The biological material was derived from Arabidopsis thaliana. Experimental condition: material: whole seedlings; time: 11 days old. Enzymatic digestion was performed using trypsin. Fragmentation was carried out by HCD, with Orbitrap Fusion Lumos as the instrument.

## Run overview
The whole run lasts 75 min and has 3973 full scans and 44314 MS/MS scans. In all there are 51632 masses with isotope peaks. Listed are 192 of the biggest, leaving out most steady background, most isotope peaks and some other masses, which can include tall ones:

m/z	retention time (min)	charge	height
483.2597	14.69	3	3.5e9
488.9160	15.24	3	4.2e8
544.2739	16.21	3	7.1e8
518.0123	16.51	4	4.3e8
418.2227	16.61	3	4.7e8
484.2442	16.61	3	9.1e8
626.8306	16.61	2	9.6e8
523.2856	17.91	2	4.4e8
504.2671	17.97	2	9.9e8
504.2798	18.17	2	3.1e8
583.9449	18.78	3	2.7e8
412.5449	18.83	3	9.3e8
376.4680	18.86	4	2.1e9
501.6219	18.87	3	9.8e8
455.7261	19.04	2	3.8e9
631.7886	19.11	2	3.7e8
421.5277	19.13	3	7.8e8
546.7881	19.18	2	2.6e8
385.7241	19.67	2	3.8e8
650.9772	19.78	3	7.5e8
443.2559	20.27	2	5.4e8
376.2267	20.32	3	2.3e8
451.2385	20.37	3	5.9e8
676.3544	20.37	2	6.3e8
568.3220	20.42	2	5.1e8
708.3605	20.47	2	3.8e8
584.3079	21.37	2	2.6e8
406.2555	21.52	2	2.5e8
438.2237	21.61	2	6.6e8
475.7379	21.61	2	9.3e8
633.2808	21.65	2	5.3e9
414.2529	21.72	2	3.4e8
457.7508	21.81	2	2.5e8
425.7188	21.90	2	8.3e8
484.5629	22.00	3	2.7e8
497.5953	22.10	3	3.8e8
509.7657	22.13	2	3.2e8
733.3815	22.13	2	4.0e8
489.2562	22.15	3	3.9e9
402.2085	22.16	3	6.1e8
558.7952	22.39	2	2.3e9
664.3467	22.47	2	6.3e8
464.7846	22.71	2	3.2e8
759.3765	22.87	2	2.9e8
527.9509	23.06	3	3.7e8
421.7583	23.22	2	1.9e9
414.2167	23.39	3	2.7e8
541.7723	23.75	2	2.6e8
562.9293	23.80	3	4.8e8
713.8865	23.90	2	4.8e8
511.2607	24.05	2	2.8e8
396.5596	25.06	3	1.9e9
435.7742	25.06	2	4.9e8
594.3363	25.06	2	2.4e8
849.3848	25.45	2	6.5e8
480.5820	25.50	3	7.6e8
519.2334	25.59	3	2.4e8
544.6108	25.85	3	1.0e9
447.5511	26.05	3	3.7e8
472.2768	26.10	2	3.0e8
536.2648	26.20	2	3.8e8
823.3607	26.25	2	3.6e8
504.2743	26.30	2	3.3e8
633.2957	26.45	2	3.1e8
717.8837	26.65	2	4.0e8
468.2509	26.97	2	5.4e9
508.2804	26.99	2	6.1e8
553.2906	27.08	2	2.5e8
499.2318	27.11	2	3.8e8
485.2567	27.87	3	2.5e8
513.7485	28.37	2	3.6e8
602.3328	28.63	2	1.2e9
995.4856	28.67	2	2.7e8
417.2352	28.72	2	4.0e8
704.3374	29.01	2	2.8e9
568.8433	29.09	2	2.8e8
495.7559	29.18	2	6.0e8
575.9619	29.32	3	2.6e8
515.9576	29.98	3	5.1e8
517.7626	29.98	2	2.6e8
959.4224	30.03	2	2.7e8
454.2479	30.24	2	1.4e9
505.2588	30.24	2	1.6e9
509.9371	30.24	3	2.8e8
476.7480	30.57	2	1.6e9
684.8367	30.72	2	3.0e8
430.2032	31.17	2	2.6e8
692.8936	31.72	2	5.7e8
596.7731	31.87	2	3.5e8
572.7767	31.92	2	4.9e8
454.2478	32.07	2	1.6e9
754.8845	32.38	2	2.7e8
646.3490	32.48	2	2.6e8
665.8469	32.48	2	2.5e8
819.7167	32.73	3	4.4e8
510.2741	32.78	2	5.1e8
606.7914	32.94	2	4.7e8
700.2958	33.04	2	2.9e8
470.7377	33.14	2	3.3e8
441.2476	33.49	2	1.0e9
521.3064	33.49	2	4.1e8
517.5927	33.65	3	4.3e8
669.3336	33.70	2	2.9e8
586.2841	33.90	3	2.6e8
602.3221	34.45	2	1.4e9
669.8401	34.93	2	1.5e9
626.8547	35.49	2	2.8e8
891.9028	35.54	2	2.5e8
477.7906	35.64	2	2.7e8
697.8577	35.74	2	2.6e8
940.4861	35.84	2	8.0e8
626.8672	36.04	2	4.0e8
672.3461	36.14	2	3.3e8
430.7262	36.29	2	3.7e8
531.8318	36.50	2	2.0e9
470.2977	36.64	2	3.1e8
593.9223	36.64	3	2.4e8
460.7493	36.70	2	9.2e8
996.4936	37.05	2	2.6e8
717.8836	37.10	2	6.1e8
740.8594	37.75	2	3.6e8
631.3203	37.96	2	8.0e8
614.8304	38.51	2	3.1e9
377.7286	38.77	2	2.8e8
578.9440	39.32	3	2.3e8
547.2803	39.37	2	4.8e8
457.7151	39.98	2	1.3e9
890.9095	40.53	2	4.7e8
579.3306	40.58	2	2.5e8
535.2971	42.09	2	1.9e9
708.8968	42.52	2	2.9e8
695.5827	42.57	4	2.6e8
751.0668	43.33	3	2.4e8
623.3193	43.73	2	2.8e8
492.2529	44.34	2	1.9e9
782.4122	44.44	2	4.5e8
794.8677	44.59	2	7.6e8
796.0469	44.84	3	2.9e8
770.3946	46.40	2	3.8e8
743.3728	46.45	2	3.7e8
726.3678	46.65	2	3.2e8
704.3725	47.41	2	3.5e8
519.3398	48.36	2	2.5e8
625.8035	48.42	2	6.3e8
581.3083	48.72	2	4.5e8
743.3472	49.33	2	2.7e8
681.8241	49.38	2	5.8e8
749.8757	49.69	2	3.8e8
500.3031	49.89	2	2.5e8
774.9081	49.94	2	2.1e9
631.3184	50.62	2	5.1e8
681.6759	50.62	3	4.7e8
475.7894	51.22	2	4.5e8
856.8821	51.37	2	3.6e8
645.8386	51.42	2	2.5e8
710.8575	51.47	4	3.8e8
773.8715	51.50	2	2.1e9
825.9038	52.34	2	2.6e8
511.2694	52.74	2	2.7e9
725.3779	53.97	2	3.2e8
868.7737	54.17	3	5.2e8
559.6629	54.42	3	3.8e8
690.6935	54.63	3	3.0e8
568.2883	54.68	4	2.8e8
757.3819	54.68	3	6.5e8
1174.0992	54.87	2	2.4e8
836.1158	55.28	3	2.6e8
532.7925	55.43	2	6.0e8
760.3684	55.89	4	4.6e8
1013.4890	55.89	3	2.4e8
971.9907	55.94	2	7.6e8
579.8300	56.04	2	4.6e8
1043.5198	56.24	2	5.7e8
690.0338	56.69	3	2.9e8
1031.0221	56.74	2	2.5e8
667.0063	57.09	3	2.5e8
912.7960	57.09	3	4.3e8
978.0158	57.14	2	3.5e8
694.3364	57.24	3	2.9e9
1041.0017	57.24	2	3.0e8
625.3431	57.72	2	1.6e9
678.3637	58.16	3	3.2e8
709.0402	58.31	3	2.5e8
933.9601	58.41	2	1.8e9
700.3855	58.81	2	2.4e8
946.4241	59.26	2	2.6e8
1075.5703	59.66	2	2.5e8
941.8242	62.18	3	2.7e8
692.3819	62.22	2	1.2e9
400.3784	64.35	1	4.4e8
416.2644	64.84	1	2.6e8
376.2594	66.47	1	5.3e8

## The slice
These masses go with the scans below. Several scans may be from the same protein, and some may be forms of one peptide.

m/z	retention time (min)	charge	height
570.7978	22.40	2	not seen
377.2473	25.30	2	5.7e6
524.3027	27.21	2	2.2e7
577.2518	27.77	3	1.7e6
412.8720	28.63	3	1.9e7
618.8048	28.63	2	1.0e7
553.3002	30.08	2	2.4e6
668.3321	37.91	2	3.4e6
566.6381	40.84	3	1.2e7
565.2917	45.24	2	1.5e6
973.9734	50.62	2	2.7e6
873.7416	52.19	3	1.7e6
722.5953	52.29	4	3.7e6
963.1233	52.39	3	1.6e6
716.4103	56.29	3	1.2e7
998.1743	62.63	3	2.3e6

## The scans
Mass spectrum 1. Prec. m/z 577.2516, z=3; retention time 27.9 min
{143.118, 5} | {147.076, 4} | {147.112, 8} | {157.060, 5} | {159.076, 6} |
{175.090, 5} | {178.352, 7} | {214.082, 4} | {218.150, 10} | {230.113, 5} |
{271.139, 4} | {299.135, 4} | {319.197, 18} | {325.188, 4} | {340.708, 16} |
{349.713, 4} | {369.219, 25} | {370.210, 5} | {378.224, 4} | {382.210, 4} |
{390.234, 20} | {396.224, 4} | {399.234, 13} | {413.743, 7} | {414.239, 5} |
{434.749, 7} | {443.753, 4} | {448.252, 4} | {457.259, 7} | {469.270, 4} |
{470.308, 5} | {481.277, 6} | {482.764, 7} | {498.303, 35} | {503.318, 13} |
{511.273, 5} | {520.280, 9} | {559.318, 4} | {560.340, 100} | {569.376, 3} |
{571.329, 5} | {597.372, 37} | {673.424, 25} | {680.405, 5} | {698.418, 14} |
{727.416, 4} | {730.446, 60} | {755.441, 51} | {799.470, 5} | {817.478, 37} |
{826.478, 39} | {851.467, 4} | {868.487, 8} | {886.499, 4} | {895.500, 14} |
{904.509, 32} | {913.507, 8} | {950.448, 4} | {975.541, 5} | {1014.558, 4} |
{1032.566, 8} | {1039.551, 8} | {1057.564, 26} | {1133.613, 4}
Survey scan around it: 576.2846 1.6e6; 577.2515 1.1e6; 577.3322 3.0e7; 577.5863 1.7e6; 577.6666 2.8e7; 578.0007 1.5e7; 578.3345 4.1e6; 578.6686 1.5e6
Assignments: a2 at 175.090; y7 at 950.448
Call: MAADNNYFHEQFSR, toss-up, 60% / something unlisted, toss-up, 40%
Source protein: Peroxidase 21 (PER21, Q42580), if the peptide is right

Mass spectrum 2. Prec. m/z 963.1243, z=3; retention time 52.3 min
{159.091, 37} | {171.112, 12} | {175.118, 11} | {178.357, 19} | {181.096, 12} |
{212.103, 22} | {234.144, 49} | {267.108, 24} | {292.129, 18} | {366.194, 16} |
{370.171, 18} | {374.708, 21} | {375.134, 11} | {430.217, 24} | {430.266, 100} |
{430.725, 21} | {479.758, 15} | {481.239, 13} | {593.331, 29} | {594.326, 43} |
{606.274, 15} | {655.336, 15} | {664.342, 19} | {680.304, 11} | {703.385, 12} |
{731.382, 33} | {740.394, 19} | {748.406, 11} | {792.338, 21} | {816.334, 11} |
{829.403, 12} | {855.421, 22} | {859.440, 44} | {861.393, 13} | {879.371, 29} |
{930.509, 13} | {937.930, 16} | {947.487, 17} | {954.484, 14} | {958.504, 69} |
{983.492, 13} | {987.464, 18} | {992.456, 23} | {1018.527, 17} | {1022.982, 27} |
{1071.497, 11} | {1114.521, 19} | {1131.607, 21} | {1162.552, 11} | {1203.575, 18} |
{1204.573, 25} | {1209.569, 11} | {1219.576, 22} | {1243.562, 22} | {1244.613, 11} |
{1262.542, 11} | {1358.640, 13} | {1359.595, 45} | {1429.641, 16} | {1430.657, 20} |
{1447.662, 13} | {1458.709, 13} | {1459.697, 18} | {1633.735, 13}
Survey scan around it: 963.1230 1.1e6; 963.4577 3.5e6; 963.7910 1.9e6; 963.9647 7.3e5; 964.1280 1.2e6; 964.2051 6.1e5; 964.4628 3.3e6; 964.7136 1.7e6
Assignments: y4 at 430.266; b8 at 958.504; y2 at 234.144; b7 at 859.440; b5 at 594.326; imm W at 159.091; b6 at 731.382; y5 at 593.331; b2 at 267.108; y10 at 1243.562; y7 at 855.421; internal PN at 212.103; b12^2+ at 664.342; y6 at 740.394; y9 at 1114.521; internal PNTG at 370.171; y11 at 1429.641; b6^2+ at 366.194; b8^2+ at 479.758; b12-H2O^2+ at 655.336; y8 at 954.484; b13 at 1458.709; a8 at 930.509; b4 at 481.239; a6 at 703.385; internal C[Carbamidomethyl]VD at 375.134
Call: HETLLHQVPNTGMWEC[Carbamidomethyl]VDFYPVSK, near certain, 99%
Source protein: Acid beta-fructofuranosidase 3, vacuolar (BFRUCT3, Q43348)
Likely interfering peptide: DFFEGKEPNKGVNPDEAVAYGAAVQGGILSGEGGDETK, charge 4, m/z 963.96; its peaks: y6 at 606.274; y8 at 792.338; y9 at 879.371; y10 at 992.456; y12 at 1162.552; y13 at 1219.576

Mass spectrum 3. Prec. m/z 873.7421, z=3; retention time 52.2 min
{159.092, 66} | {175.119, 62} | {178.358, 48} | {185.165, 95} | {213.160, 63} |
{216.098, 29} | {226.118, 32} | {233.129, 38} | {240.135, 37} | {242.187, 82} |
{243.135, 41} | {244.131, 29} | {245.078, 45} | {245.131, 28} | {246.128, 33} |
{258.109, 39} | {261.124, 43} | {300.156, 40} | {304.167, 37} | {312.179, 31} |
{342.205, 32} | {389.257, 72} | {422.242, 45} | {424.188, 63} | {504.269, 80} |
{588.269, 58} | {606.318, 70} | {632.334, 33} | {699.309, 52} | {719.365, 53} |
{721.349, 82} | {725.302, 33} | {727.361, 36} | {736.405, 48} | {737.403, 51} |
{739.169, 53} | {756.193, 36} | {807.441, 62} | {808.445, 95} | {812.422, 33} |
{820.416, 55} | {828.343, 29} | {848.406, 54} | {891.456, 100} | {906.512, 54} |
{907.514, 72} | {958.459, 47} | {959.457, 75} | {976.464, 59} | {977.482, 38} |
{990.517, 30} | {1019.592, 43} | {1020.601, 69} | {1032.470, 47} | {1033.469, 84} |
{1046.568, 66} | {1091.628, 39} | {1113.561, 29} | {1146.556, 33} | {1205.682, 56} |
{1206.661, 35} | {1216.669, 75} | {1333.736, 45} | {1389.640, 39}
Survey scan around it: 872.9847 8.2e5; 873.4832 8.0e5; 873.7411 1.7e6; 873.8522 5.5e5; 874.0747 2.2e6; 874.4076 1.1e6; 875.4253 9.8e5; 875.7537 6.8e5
Assignments: b2 at 242.187; y4 at 504.269; b3 at 389.257; imm W at 159.092; y8 at 976.464; y7 at 848.406; y6 at 719.365; y8-H2O at 958.459; y2-H2O at 243.135; y5 at 632.334; b8 at 1113.561
Call: LKFPYYWDEQC[Carbamidomethyl]IQESQKDEL, very likely, 90%
Source protein: Auxin-binding protein 1 (ERABP1, P33487)

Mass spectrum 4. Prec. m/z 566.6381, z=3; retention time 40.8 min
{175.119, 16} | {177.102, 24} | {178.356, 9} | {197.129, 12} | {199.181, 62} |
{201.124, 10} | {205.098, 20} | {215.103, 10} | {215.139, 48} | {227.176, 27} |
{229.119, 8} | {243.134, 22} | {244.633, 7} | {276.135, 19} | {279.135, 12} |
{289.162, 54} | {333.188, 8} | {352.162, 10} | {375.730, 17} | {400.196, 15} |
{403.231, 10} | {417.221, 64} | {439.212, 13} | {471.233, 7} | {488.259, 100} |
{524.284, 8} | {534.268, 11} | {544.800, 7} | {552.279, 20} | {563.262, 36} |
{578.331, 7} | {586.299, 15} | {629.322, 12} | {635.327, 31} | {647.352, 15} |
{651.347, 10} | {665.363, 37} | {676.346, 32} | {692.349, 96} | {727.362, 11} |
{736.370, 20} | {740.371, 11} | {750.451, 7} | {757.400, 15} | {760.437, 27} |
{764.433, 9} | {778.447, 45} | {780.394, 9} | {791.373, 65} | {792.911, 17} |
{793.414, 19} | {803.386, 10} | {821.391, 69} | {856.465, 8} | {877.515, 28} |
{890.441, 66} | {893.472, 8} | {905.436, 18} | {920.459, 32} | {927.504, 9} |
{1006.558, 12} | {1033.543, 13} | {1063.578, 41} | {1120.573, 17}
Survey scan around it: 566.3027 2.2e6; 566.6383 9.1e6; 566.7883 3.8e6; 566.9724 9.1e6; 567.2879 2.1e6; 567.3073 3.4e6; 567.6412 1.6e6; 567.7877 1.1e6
Assignments: y5 at 488.259; y7 at 692.349; y8 at 821.391; y4 at 417.221; a2 at 199.181; y3 at 289.162; b7 at 778.447; b10 at 1063.578; b6 at 665.363; y9 at 920.459; y6 at 635.327; b8 at 877.515; b2 at 227.176; b7-H2O at 760.437; internal GF-CO at 177.102; internal GF at 205.098; y14^2+ at 736.370; y11-NH3^2+ at 552.279; y15^2+ iso1 at 793.414; internal GFA at 276.135; y15^2+ at 792.911; y11 at 1120.573; y1 at 175.119; b6-H2O at 647.352; y4-NH3 at 400.196; y10 at 1033.543; y12^2+ at 629.322; b9 at 1006.558; y14-H2O^2+ at 727.362; internal VD at 215.103; y8-H2O at 803.386; internal SI at 201.124; internal VDH at 352.162; internal VE at 229.119; b6^2+ at 333.188; b5 at 578.331; y5^2+ at 244.633; y5-NH3 at 471.233; a7 at 750.451
Call: ILVDHSIVEGFAQGGR, near certain, 99%
Source protein: Acid beta-fructofuranosidase 3, vacuolar (BFRUCT3, Q43348)
Likely interfering peptide: EIVDLC[Carbamidomethyl]LDR, charge 2, m/z 566.79; its peaks: b2 at 243.134; y3 at 403.231; y4 at 563.262; y5 at 676.346; y6 at 791.373; y7 at 890.441

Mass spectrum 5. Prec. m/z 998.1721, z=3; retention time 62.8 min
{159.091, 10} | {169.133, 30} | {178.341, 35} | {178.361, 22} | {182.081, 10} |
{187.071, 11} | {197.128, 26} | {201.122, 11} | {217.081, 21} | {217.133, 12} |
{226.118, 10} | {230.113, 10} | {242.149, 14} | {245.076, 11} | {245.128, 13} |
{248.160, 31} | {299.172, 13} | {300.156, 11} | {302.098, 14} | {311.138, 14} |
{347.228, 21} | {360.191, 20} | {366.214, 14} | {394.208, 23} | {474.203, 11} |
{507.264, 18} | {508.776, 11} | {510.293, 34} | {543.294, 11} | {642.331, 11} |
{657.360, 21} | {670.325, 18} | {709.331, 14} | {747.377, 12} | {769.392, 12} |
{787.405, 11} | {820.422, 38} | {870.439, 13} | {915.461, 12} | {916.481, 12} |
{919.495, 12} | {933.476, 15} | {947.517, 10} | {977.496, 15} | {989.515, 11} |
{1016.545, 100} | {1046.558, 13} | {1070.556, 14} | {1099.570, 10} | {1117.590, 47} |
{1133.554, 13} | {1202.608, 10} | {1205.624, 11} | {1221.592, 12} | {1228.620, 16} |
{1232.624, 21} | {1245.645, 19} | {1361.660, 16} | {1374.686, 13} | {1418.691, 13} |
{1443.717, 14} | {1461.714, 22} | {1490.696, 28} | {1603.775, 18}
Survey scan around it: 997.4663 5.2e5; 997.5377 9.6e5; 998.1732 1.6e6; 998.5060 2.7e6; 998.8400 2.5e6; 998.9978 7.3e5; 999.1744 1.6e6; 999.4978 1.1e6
Assignments: y8 at 1016.545; b12 at 1117.590; y6 at 820.422; y4 at 510.293; y2 at 248.160; internal PV-CO at 169.133; internal PV at 197.128; y12 at 1461.714; b13 at 1232.624; y5 at 657.360; y3 at 347.228; internal SE at 217.081; internal PVY at 360.191; y10 at 1245.645; internal PVYFY at 670.325; b14 at 1361.660; y10-NH3 at 1228.620; b10 at 933.476; internal YF at 311.138; internal DEG at 302.098; b3 at 242.149; y12-H2O at 1443.717; b11 at 1046.558; y11 at 1374.686; internal PF at 245.128; b15 at 1418.691; b4 at 299.172; internal PVYFYV at 769.392; y7 at 919.495; b8 at 747.377; internal PF-CO at 217.133; b10-H2O at 915.461; y8^2+ at 508.776; internal YFY at 474.203; internal LAD at 300.156; b6 at 543.294; internal AD at 187.071; internal LS at 201.122; internal DE at 245.076; internal QT at 230.113; y9-H2O at 1099.570
Call: GALGPFGFSVLADEGLSEQTPVYFYVTK, near certain, 99%
Source protein: Acid beta-fructofuranosidase 3, vacuolar (BFRUCT3, Q43348)

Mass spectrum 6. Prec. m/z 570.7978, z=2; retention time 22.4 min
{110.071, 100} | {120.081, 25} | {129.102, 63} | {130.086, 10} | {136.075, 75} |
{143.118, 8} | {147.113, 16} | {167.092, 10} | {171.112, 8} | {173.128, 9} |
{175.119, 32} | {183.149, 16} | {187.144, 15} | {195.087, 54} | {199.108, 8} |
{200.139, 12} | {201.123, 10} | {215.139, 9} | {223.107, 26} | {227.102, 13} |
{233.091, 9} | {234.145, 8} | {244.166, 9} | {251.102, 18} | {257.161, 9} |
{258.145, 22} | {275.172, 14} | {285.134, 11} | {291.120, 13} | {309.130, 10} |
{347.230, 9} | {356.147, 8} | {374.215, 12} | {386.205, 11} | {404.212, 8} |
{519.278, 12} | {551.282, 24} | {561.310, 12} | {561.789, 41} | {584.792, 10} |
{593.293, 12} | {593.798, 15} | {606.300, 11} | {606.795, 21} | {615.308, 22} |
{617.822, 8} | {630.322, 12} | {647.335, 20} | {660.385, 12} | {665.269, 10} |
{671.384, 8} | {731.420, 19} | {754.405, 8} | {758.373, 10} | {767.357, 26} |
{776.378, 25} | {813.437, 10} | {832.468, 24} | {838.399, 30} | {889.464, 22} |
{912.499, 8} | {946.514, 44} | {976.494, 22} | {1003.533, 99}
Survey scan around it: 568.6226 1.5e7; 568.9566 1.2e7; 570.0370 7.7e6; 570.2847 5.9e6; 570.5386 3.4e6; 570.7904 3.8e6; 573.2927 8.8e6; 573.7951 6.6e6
Assignments: imm H at 110.071; y9 at 1003.533; b2 at 195.087; y8 at 946.514; precursor-H2O^2+ at 561.789; y1 at 175.119; y7 at 832.468; internal AVS at 258.145; y6 at 731.420; b3-H2O at 291.120; y5 at 660.385; y4 at 561.310; internal NTAV at 386.205; b3 at 309.130; a2 at 167.092
Call: HGNTAVSWLR, near certain, 99%
Source protein: Peroxidase 21 (PER21, Q42580)
Likely interfering peptide: YSLEQGDLSK, charge 2, m/z 570.28; its peaks: y1 at 147.113; y2 at 234.145; b2 at 251.102; y3 at 347.230; y5 at 519.278; y6 at 647.335; y7 at 776.378; y8 at 889.464; y9 at 976.494

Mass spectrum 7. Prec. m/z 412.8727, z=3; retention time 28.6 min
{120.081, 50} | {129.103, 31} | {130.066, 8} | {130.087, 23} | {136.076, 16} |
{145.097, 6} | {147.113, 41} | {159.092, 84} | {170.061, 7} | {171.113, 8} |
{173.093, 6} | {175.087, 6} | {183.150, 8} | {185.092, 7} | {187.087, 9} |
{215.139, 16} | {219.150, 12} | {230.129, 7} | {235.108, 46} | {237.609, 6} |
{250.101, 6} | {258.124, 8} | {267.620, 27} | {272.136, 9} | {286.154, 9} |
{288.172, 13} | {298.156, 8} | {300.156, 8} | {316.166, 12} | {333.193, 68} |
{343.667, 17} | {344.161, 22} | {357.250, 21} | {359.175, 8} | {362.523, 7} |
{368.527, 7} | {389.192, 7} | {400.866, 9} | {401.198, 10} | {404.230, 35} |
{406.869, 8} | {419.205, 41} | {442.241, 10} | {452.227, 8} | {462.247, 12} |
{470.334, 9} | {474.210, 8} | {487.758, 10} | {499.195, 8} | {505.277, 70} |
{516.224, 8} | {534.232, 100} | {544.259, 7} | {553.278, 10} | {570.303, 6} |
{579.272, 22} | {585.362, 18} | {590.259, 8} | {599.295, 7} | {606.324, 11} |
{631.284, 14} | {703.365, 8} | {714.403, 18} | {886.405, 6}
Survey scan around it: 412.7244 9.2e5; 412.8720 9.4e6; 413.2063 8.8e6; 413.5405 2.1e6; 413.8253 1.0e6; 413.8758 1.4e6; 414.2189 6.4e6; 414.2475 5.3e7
Assignments: b4 at 534.232; imm W at 159.092; y4 at 505.277; y2 at 333.193; imm F at 120.081; a2 at 235.108; b3 at 419.205; y1 at 147.113; y3 at 404.230; y1-H2O at 129.103; b4^2+ at 267.620; y1-NH3 at 130.087; b5 at 631.284; y2-NH3 at 316.166; y5 at 606.324; y8^2+ at 487.758; b3-H2O at 401.198; internal RD at 272.136; precursor-H2O^3+ at 406.869; b4-H2O at 516.224; internal AW at 258.124; internal TAW at 359.175; internal PTT at 300.156; internal AW-CO at 230.129; b8-H2O at 886.405; internal TA-CO at 145.097; internal TA at 173.093
Call: DFRDPTTAWK, near certain, 99%
Source protein: Acid beta-fructofuranosidase 3, vacuolar (BFRUCT3, Q43348) (or a close relative)

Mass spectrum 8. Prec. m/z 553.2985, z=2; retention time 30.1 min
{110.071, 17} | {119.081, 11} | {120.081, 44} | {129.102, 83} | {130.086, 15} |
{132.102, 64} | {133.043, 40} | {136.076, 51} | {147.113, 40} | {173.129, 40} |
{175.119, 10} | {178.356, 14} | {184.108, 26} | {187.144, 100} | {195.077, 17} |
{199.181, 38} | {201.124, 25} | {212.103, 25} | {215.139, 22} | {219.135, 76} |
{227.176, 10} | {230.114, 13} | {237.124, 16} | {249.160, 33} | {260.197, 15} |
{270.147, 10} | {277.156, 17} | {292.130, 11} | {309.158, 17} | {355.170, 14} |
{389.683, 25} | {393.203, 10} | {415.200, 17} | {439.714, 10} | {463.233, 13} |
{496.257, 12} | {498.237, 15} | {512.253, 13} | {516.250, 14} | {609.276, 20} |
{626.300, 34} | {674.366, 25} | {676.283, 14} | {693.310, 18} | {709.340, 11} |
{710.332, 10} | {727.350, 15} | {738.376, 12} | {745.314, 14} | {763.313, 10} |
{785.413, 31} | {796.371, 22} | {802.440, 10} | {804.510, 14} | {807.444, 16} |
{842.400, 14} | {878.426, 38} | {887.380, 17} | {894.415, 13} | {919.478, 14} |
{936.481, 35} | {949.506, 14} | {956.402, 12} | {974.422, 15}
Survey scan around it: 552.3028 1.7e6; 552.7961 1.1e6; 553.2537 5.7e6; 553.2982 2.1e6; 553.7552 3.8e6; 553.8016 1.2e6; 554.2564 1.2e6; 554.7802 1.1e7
Assignments: a2 at 129.102; imm F at 120.081; y1 at 147.113; y7-NH3 at 785.413; y6 at 674.366; b4-NH3 at 415.200; y1-NH3 at 130.086; b8-H2O at 842.400; y8 at 949.506; y7-NH3^2+ at 393.203; y7 at 802.440
Call: GVFQEEGIVK, very likely, 90%
Source protein: 5-oxoprolinase 1 (OXP1, Q9FIZ7)

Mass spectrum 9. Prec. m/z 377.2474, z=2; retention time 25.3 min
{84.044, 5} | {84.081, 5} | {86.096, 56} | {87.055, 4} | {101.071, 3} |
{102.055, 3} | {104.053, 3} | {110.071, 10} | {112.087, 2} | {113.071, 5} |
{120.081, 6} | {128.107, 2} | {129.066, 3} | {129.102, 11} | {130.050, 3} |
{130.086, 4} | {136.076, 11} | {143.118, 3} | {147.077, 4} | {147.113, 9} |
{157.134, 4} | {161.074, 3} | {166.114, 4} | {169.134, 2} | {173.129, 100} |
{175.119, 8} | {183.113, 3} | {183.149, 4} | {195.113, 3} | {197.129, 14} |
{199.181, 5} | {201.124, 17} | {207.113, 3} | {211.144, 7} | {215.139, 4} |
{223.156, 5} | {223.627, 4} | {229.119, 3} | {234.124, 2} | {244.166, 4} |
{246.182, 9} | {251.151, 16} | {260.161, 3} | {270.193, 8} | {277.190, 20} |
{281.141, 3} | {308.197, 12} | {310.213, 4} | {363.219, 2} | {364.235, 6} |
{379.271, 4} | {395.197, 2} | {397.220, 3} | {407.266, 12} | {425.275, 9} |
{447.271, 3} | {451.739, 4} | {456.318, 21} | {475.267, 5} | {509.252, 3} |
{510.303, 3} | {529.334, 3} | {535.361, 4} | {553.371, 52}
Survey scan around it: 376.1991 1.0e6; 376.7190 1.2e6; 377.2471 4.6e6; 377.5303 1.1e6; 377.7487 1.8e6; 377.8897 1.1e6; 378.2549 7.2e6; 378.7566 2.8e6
Assignments: none
Call: not identified

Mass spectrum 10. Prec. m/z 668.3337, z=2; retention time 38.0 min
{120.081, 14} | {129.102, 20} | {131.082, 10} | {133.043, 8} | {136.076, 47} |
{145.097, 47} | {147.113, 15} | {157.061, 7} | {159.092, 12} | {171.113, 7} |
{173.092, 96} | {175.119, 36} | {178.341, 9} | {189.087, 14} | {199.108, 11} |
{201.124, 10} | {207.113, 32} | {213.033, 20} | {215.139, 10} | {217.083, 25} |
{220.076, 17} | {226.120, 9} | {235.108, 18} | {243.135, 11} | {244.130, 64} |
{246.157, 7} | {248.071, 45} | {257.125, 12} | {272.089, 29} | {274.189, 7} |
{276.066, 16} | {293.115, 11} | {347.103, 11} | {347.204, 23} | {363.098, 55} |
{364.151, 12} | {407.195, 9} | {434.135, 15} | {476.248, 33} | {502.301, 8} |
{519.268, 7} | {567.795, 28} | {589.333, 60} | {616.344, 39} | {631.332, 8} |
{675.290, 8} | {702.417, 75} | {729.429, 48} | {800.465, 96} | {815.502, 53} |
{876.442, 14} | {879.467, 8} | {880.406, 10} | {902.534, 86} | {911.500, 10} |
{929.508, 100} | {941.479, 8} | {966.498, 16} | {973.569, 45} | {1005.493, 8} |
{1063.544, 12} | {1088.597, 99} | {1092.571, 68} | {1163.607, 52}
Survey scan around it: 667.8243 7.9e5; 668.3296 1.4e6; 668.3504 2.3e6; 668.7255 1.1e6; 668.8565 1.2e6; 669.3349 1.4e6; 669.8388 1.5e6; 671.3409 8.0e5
Assignments: y10 at 1088.597; y8 at 902.534; y6 at 702.417; y5 at 589.333; b3 at 363.098; y7 at 815.502; y9 at 973.569; b2 at 248.071; y1 at 175.119; y4 at 476.248; y3 at 347.204; a2 at 220.076; b4 at 434.135; internal C[Carbamidomethyl]DA at 347.103; imm C(cam) at 133.043; y2 at 246.157
Call: SC[Carbamidomethyl]DASLLLETAR, near certain, 99%
Source protein: Peroxidase 21 (PER21, Q42580)
Likely interfering peptide: TAAYEALNEVVR, charge 2, m/z 668.35; its peaks: b2 at 173.092; b3 at 244.130; y2 at 274.189; b4 at 407.195; y4 at 502.301; y5 at 616.344; y6 at 729.429; y7 at 800.465; y8 at 929.508; y9 at 1092.571; y10 at 1163.607

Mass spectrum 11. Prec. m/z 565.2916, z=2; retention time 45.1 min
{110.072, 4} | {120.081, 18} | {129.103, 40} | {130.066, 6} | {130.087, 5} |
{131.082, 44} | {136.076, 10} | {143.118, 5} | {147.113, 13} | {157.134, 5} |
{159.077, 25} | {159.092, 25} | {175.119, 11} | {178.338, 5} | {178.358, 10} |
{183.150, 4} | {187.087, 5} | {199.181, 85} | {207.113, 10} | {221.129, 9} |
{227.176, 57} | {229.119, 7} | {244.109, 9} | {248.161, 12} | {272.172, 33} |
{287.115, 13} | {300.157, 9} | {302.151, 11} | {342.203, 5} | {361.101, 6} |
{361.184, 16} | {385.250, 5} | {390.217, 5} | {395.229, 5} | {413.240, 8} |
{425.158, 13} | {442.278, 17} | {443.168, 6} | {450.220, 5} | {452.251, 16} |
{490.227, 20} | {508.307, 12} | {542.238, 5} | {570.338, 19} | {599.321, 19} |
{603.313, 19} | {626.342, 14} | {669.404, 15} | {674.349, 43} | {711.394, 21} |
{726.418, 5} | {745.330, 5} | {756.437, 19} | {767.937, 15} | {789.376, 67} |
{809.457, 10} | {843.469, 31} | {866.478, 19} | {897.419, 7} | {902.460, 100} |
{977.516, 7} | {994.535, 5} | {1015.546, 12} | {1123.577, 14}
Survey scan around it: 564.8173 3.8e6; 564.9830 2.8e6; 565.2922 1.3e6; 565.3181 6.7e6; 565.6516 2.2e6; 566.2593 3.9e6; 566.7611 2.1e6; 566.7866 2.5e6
Assignments: y2 at 272.172; y8 at 843.469; imm W at 159.092; y7 at 756.437; y5 at 570.338; y4 at 442.278; y6 at 669.404; b2 at 287.115; y1 at 175.119; b4-H2O at 443.168; b5-H2O at 542.238; b7 at 745.330
Call: [Carbamyl]-GWSSVQGIPR, very likely, 85% / something unlisted, long shot, 15%
Source protein: Acid beta-fructofuranosidase 3, vacuolar (BFRUCT3, Q43348)

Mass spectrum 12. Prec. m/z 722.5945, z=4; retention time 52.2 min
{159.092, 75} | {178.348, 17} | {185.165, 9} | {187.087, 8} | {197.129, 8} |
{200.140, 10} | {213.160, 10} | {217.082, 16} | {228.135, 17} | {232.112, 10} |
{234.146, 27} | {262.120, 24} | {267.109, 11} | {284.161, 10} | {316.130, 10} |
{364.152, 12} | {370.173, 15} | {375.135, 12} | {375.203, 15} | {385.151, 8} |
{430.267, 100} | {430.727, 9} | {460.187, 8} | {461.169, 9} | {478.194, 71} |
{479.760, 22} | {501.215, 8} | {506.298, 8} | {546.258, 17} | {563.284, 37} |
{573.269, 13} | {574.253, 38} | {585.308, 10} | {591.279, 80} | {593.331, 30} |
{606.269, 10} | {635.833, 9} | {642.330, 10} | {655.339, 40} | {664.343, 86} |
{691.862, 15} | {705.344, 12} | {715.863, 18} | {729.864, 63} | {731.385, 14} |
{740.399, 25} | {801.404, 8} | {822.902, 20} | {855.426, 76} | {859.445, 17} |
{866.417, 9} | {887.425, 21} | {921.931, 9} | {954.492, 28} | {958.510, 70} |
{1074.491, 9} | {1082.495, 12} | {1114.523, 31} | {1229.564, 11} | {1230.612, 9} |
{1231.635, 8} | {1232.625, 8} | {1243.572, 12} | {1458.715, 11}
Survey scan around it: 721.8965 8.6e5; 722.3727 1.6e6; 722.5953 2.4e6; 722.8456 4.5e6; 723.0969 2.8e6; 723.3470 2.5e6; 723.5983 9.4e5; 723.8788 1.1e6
Same neutral mass as scan 2, at another charge and at about the same time. Recurring here: that scan's y2, y4, y5, y6, y7, y8, y9 and y10.
Assignments: y4 at 430.267; b12^2+ at 664.343; y7 at 855.426; imm W at 159.092; b8 at 958.510; b13^2+ at 729.864; b12-H2O^2+ at 655.339; y9 at 1114.523; y5 at 593.331; y8 at 954.492; y2 at 234.146; y6 at 740.399; b8^2+ at 479.760; b15^2+ at 887.425; b14^2+ at 822.902; internal QV at 228.135; b7 at 859.445; internal PNTG at 370.173; b6 at 731.385; y10 at 1243.572; internal C[Carbamidomethyl]VD at 375.135; b13 at 1458.715; b20^2+ at 1229.564; b2 at 267.109; internal WE at 316.130; internal PVS at 284.161; b10^2+ at 585.308; internal QV-CO at 200.140; b18^2+ at 1074.491; b11^2+ at 635.833; internal PNTGM at 501.215; internal VP at 197.129
Call: HETLLHQVPNTGMWEC[Carbamidomethyl]VDFYPVSK, near certain, 99%
Source protein: Acid beta-fructofuranosidase 3, vacuolar (BFRUCT3, Q43348)

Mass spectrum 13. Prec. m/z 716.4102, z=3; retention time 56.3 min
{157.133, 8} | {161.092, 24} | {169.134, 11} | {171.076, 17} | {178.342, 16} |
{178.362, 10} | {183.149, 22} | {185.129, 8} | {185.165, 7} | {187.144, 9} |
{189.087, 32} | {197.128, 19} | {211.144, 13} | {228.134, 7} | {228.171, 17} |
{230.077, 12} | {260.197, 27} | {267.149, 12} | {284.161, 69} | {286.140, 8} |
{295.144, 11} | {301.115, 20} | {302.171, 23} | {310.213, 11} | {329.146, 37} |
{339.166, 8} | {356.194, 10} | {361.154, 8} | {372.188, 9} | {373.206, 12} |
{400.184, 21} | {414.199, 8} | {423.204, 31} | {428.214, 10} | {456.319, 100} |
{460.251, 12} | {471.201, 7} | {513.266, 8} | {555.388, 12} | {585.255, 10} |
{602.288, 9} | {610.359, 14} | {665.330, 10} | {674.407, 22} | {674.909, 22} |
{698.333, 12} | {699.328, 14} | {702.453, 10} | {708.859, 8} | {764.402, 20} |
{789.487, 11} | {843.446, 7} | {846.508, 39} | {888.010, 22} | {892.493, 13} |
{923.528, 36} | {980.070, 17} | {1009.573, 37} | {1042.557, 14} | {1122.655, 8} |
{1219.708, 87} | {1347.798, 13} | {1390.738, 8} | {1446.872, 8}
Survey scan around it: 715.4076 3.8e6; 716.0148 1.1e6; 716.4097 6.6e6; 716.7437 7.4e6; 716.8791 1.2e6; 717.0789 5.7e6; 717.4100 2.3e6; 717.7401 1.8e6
Assignments: y4 at 456.319; y11 at 1219.708; b3-H2O at 284.161; y8 at 846.508; y9 at 1009.573; internal NDV at 329.146; y17^2+ at 923.528; b2 at 189.087; y2 at 260.197; a2 at 161.092; b3 at 302.171; y12^2+ iso1 at 674.909; internal PI-CO at 183.149; y16^2+ at 888.010; y12^2+ at 674.407; internal ANDV at 400.184; internal AND at 301.115; internal VP at 197.128; b2-H2O at 171.076; internal VK at 228.171; y18^2+ at 980.070; y11^2+ at 610.359; y12 at 1347.798; internal PI at 211.144; b4 at 373.206; internal ND at 230.077; y5 at 555.388; internal VP-CO at 169.134; y7 at 789.487; internal PVL at 310.213; internal PIYGSF at 665.330; y6 at 702.453; internal NDVV at 428.214; b6-NH3 at 585.255; internal LA at 185.129; y10 at 1122.655; internal LA-CO at 157.133; y13 at 1446.872; internal LAND at 414.199
Call: STLANDVVKPIYGSFVPVLK, near certain, 99%
Source protein: Acid beta-fructofuranosidase 3, vacuolar (BFRUCT3, Q43348)

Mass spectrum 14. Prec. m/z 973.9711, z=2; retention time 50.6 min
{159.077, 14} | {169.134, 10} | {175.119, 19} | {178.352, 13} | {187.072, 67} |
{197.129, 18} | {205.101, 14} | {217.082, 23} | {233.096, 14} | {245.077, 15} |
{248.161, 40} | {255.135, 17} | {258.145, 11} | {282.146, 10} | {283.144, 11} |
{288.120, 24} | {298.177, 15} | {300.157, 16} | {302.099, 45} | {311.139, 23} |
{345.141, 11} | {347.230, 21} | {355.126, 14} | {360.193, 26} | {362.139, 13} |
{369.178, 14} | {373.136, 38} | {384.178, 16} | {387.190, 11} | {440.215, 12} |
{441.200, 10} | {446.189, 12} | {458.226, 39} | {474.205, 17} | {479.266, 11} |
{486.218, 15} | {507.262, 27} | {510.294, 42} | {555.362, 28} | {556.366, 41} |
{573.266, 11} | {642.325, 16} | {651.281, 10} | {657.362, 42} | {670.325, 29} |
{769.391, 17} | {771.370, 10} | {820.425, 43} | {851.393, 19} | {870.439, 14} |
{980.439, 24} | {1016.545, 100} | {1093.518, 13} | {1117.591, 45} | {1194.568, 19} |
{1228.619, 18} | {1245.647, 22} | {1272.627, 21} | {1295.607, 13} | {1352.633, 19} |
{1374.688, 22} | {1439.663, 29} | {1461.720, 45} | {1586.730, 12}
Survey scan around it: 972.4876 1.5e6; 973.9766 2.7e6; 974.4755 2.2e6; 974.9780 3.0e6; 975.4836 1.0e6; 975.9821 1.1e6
Compared with scan 5, the neutral mass is about 1045.57 Da lighter. Recurring here: scan 5's y3, y4, y5, y6, y8, y10, y11 and y12.
Assignments: y8 at 1016.545; b2 at 187.072; y12 at 1461.720; internal DEG at 302.099; y9 at 1117.591; y6 at 820.425; y4 at 510.294; y5 at 657.362; y2 at 248.161; a5 at 458.226; b4 at 373.136; internal PVYFY at 670.325; internal PVYF at 507.262; internal PVY at 360.193; a3 at 288.120; internal SE at 217.082; internal YF at 311.139; y10 at 1245.647; y11 at 1374.688; y3 at 347.230; internal PV at 197.129; y10-NH3 at 1228.619; internal PVYFYV at 769.391; internal YFY at 474.205; internal EGL at 300.157; b5 at 486.218; internal DE at 245.077; internal TPV at 298.177; b4-H2O at 355.126; a2 at 159.077; internal SEQT at 446.189; internal EGLS at 387.190; internal GLS at 258.145; a4 at 345.141; internal YF-CO at 283.144; internal PV-CO at 169.134; internal EGL-H2O at 282.146
Call: ADEGLSEQTPVYFYVTK, near certain, 99%
Source protein: Acid beta-fructofuranosidase 3, vacuolar (BFRUCT3, Q43348)

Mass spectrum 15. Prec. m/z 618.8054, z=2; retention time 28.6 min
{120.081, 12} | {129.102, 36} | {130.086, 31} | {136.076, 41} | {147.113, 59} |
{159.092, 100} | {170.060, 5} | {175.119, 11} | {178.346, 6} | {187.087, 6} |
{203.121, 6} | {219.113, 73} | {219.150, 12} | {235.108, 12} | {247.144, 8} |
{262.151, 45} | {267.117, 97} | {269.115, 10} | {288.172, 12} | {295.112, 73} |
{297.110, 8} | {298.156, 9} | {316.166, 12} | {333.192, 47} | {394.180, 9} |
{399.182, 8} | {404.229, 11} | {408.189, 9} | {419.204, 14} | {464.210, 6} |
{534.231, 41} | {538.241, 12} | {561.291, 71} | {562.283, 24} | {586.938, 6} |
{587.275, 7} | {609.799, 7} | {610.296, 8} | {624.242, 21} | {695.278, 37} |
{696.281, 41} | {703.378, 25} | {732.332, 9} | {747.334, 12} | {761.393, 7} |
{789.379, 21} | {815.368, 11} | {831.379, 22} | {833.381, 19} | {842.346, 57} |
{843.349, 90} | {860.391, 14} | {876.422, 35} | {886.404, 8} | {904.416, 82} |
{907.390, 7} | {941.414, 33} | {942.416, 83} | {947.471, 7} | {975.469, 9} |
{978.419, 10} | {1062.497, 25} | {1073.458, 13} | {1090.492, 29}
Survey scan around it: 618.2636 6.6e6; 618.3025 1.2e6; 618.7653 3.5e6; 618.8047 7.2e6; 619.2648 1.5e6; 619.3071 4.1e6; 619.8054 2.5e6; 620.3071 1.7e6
The same neutral mass as scan 7, at another charge and at about the same time. Shared peaks include scan 7's b3, b4, y1, y2 and y3.
Assignments: imm W at 159.092; b8 at 904.416; y9^2+ at 561.291; y1 at 147.113; y2 at 333.192; b4 at 534.231; y1-H2O at 129.102; a8 at 876.422; y1-NH3 at 130.086; b9 at 1090.492; y6 at 703.378; a9 at 1062.497; b7 at 833.381; b3 at 419.204; y2-NH3 at 316.166; imm F at 120.081; a2 at 235.108; b7-H2O at 815.368; y3 at 404.229; b7-H2O^2+ at 408.189; b6 at 732.332; precursor-NH3^2+ at 610.296; b8-H2O at 886.404; precursor-H2O^2+ at 609.799
Call: DFRDPTTAWK, near certain, 99%
Source protein: Acid beta-fructofuranosidase 3, vacuolar (BFRUCT3, Q43348) (or a close relative)
Likely interfering peptide: YMVFAC[Carbamidomethyl]SDSR, charge 2, m/z 618.26; its peaks: y1 at 175.119; y2 at 262.151; b2 at 295.112; b3 at 394.180; y4 at 464.210; y5 at 624.242; y6 at 695.278; y7 at 842.346; y8 at 941.414

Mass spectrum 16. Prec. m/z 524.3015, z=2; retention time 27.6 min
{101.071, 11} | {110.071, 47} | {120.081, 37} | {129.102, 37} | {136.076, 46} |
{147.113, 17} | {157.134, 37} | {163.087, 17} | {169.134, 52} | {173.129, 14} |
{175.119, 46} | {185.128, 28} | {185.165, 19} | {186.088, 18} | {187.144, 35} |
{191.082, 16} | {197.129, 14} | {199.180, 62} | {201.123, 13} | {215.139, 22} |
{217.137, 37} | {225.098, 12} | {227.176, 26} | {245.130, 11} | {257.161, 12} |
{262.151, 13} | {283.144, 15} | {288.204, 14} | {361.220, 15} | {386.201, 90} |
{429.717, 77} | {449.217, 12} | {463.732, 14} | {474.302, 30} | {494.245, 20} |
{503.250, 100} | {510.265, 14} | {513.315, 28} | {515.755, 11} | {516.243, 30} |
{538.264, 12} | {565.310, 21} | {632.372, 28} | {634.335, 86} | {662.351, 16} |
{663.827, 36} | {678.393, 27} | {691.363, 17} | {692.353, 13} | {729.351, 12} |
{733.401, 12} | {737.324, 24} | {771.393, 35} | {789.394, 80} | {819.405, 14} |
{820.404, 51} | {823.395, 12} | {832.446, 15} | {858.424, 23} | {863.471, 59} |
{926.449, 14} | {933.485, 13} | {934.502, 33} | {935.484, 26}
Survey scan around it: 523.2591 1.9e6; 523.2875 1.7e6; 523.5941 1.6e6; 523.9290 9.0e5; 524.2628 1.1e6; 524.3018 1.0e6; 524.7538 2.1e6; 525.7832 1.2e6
Assignments: y7 at 863.471; y1 at 175.119; imm Y at 136.076; a2 at 157.134; y8 at 934.502; b2 at 185.128; y5 at 678.393; y4 at 565.310; imm Q at 101.071
Call: LAGQINIYR, near certain, 99%
Source protein: 5-oxoprolinase 1 (OXP1, Q9FIZ7)

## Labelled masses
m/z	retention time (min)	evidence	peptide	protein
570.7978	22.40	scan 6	HGNTAVSWLR	PER21
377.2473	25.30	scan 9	unknown	-
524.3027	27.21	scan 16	LAGQINIYR	OXP1
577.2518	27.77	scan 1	MAADNNYFHEQFSR (uncertain)	PER21, if the peptide is right
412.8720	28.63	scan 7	DFRDPTTAWK	BFRUCT3 (or a close relative)
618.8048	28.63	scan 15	DFRDPTTAWK	BFRUCT3 (or a close relative)
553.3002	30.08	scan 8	GVFQEEGIVK	OXP1
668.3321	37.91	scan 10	SC[Carbamidomethyl]DASLLLETAR	PER21
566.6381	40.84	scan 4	ILVDHSIVEGFAQGGR	BFRUCT3
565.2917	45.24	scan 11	[Carbamyl]-GWSSVQGIPR	BFRUCT3
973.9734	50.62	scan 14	ADEGLSEQTPVYFYVTK	BFRUCT3
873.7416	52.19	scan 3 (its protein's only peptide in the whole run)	LKFPYYWDEQC[Carbamidomethyl]IQESQKDEL	ERABP1 (rests on one peptide)
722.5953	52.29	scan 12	HETLLHQVPNTGMWEC[Carbamidomethyl]VDFYPVSK	BFRUCT3
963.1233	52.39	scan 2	HETLLHQVPNTGMWEC[Carbamidomethyl]VDFYPVSK	BFRUCT3
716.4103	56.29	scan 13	STLANDVVKPIYGSFVPVLK	BFRUCT3
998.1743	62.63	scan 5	GALGPFGFSVLADEGLSEQTPVYFYVTK	BFRUCT3

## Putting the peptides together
- Scans 2, 4, 5, 7, 11, 12, 13, 14 and 15: 7 peptides of Acid beta-fructofuranosidase 3, vacuolar (BFRUCT3, Q43348). These scans cover residues 241-250, 284-307, 405-414, 504-531, 548-567 and 575-590 of its 648 residues. 1 of the peptides could also come from a close relative.
- Scans 6 and 10: 2 peptides of Peroxidase 21 (PER21, Q42580). These scans cover residues 57-66 and 76-87 of its 327 residues. Scan 1 may belong here too.
- Scans 8 and 16: 2 peptides of 5-oxoprolinase 1 (OXP1, Q9FIZ7). These scans cover residues 434-442 and 890-899 of its 1266 residues.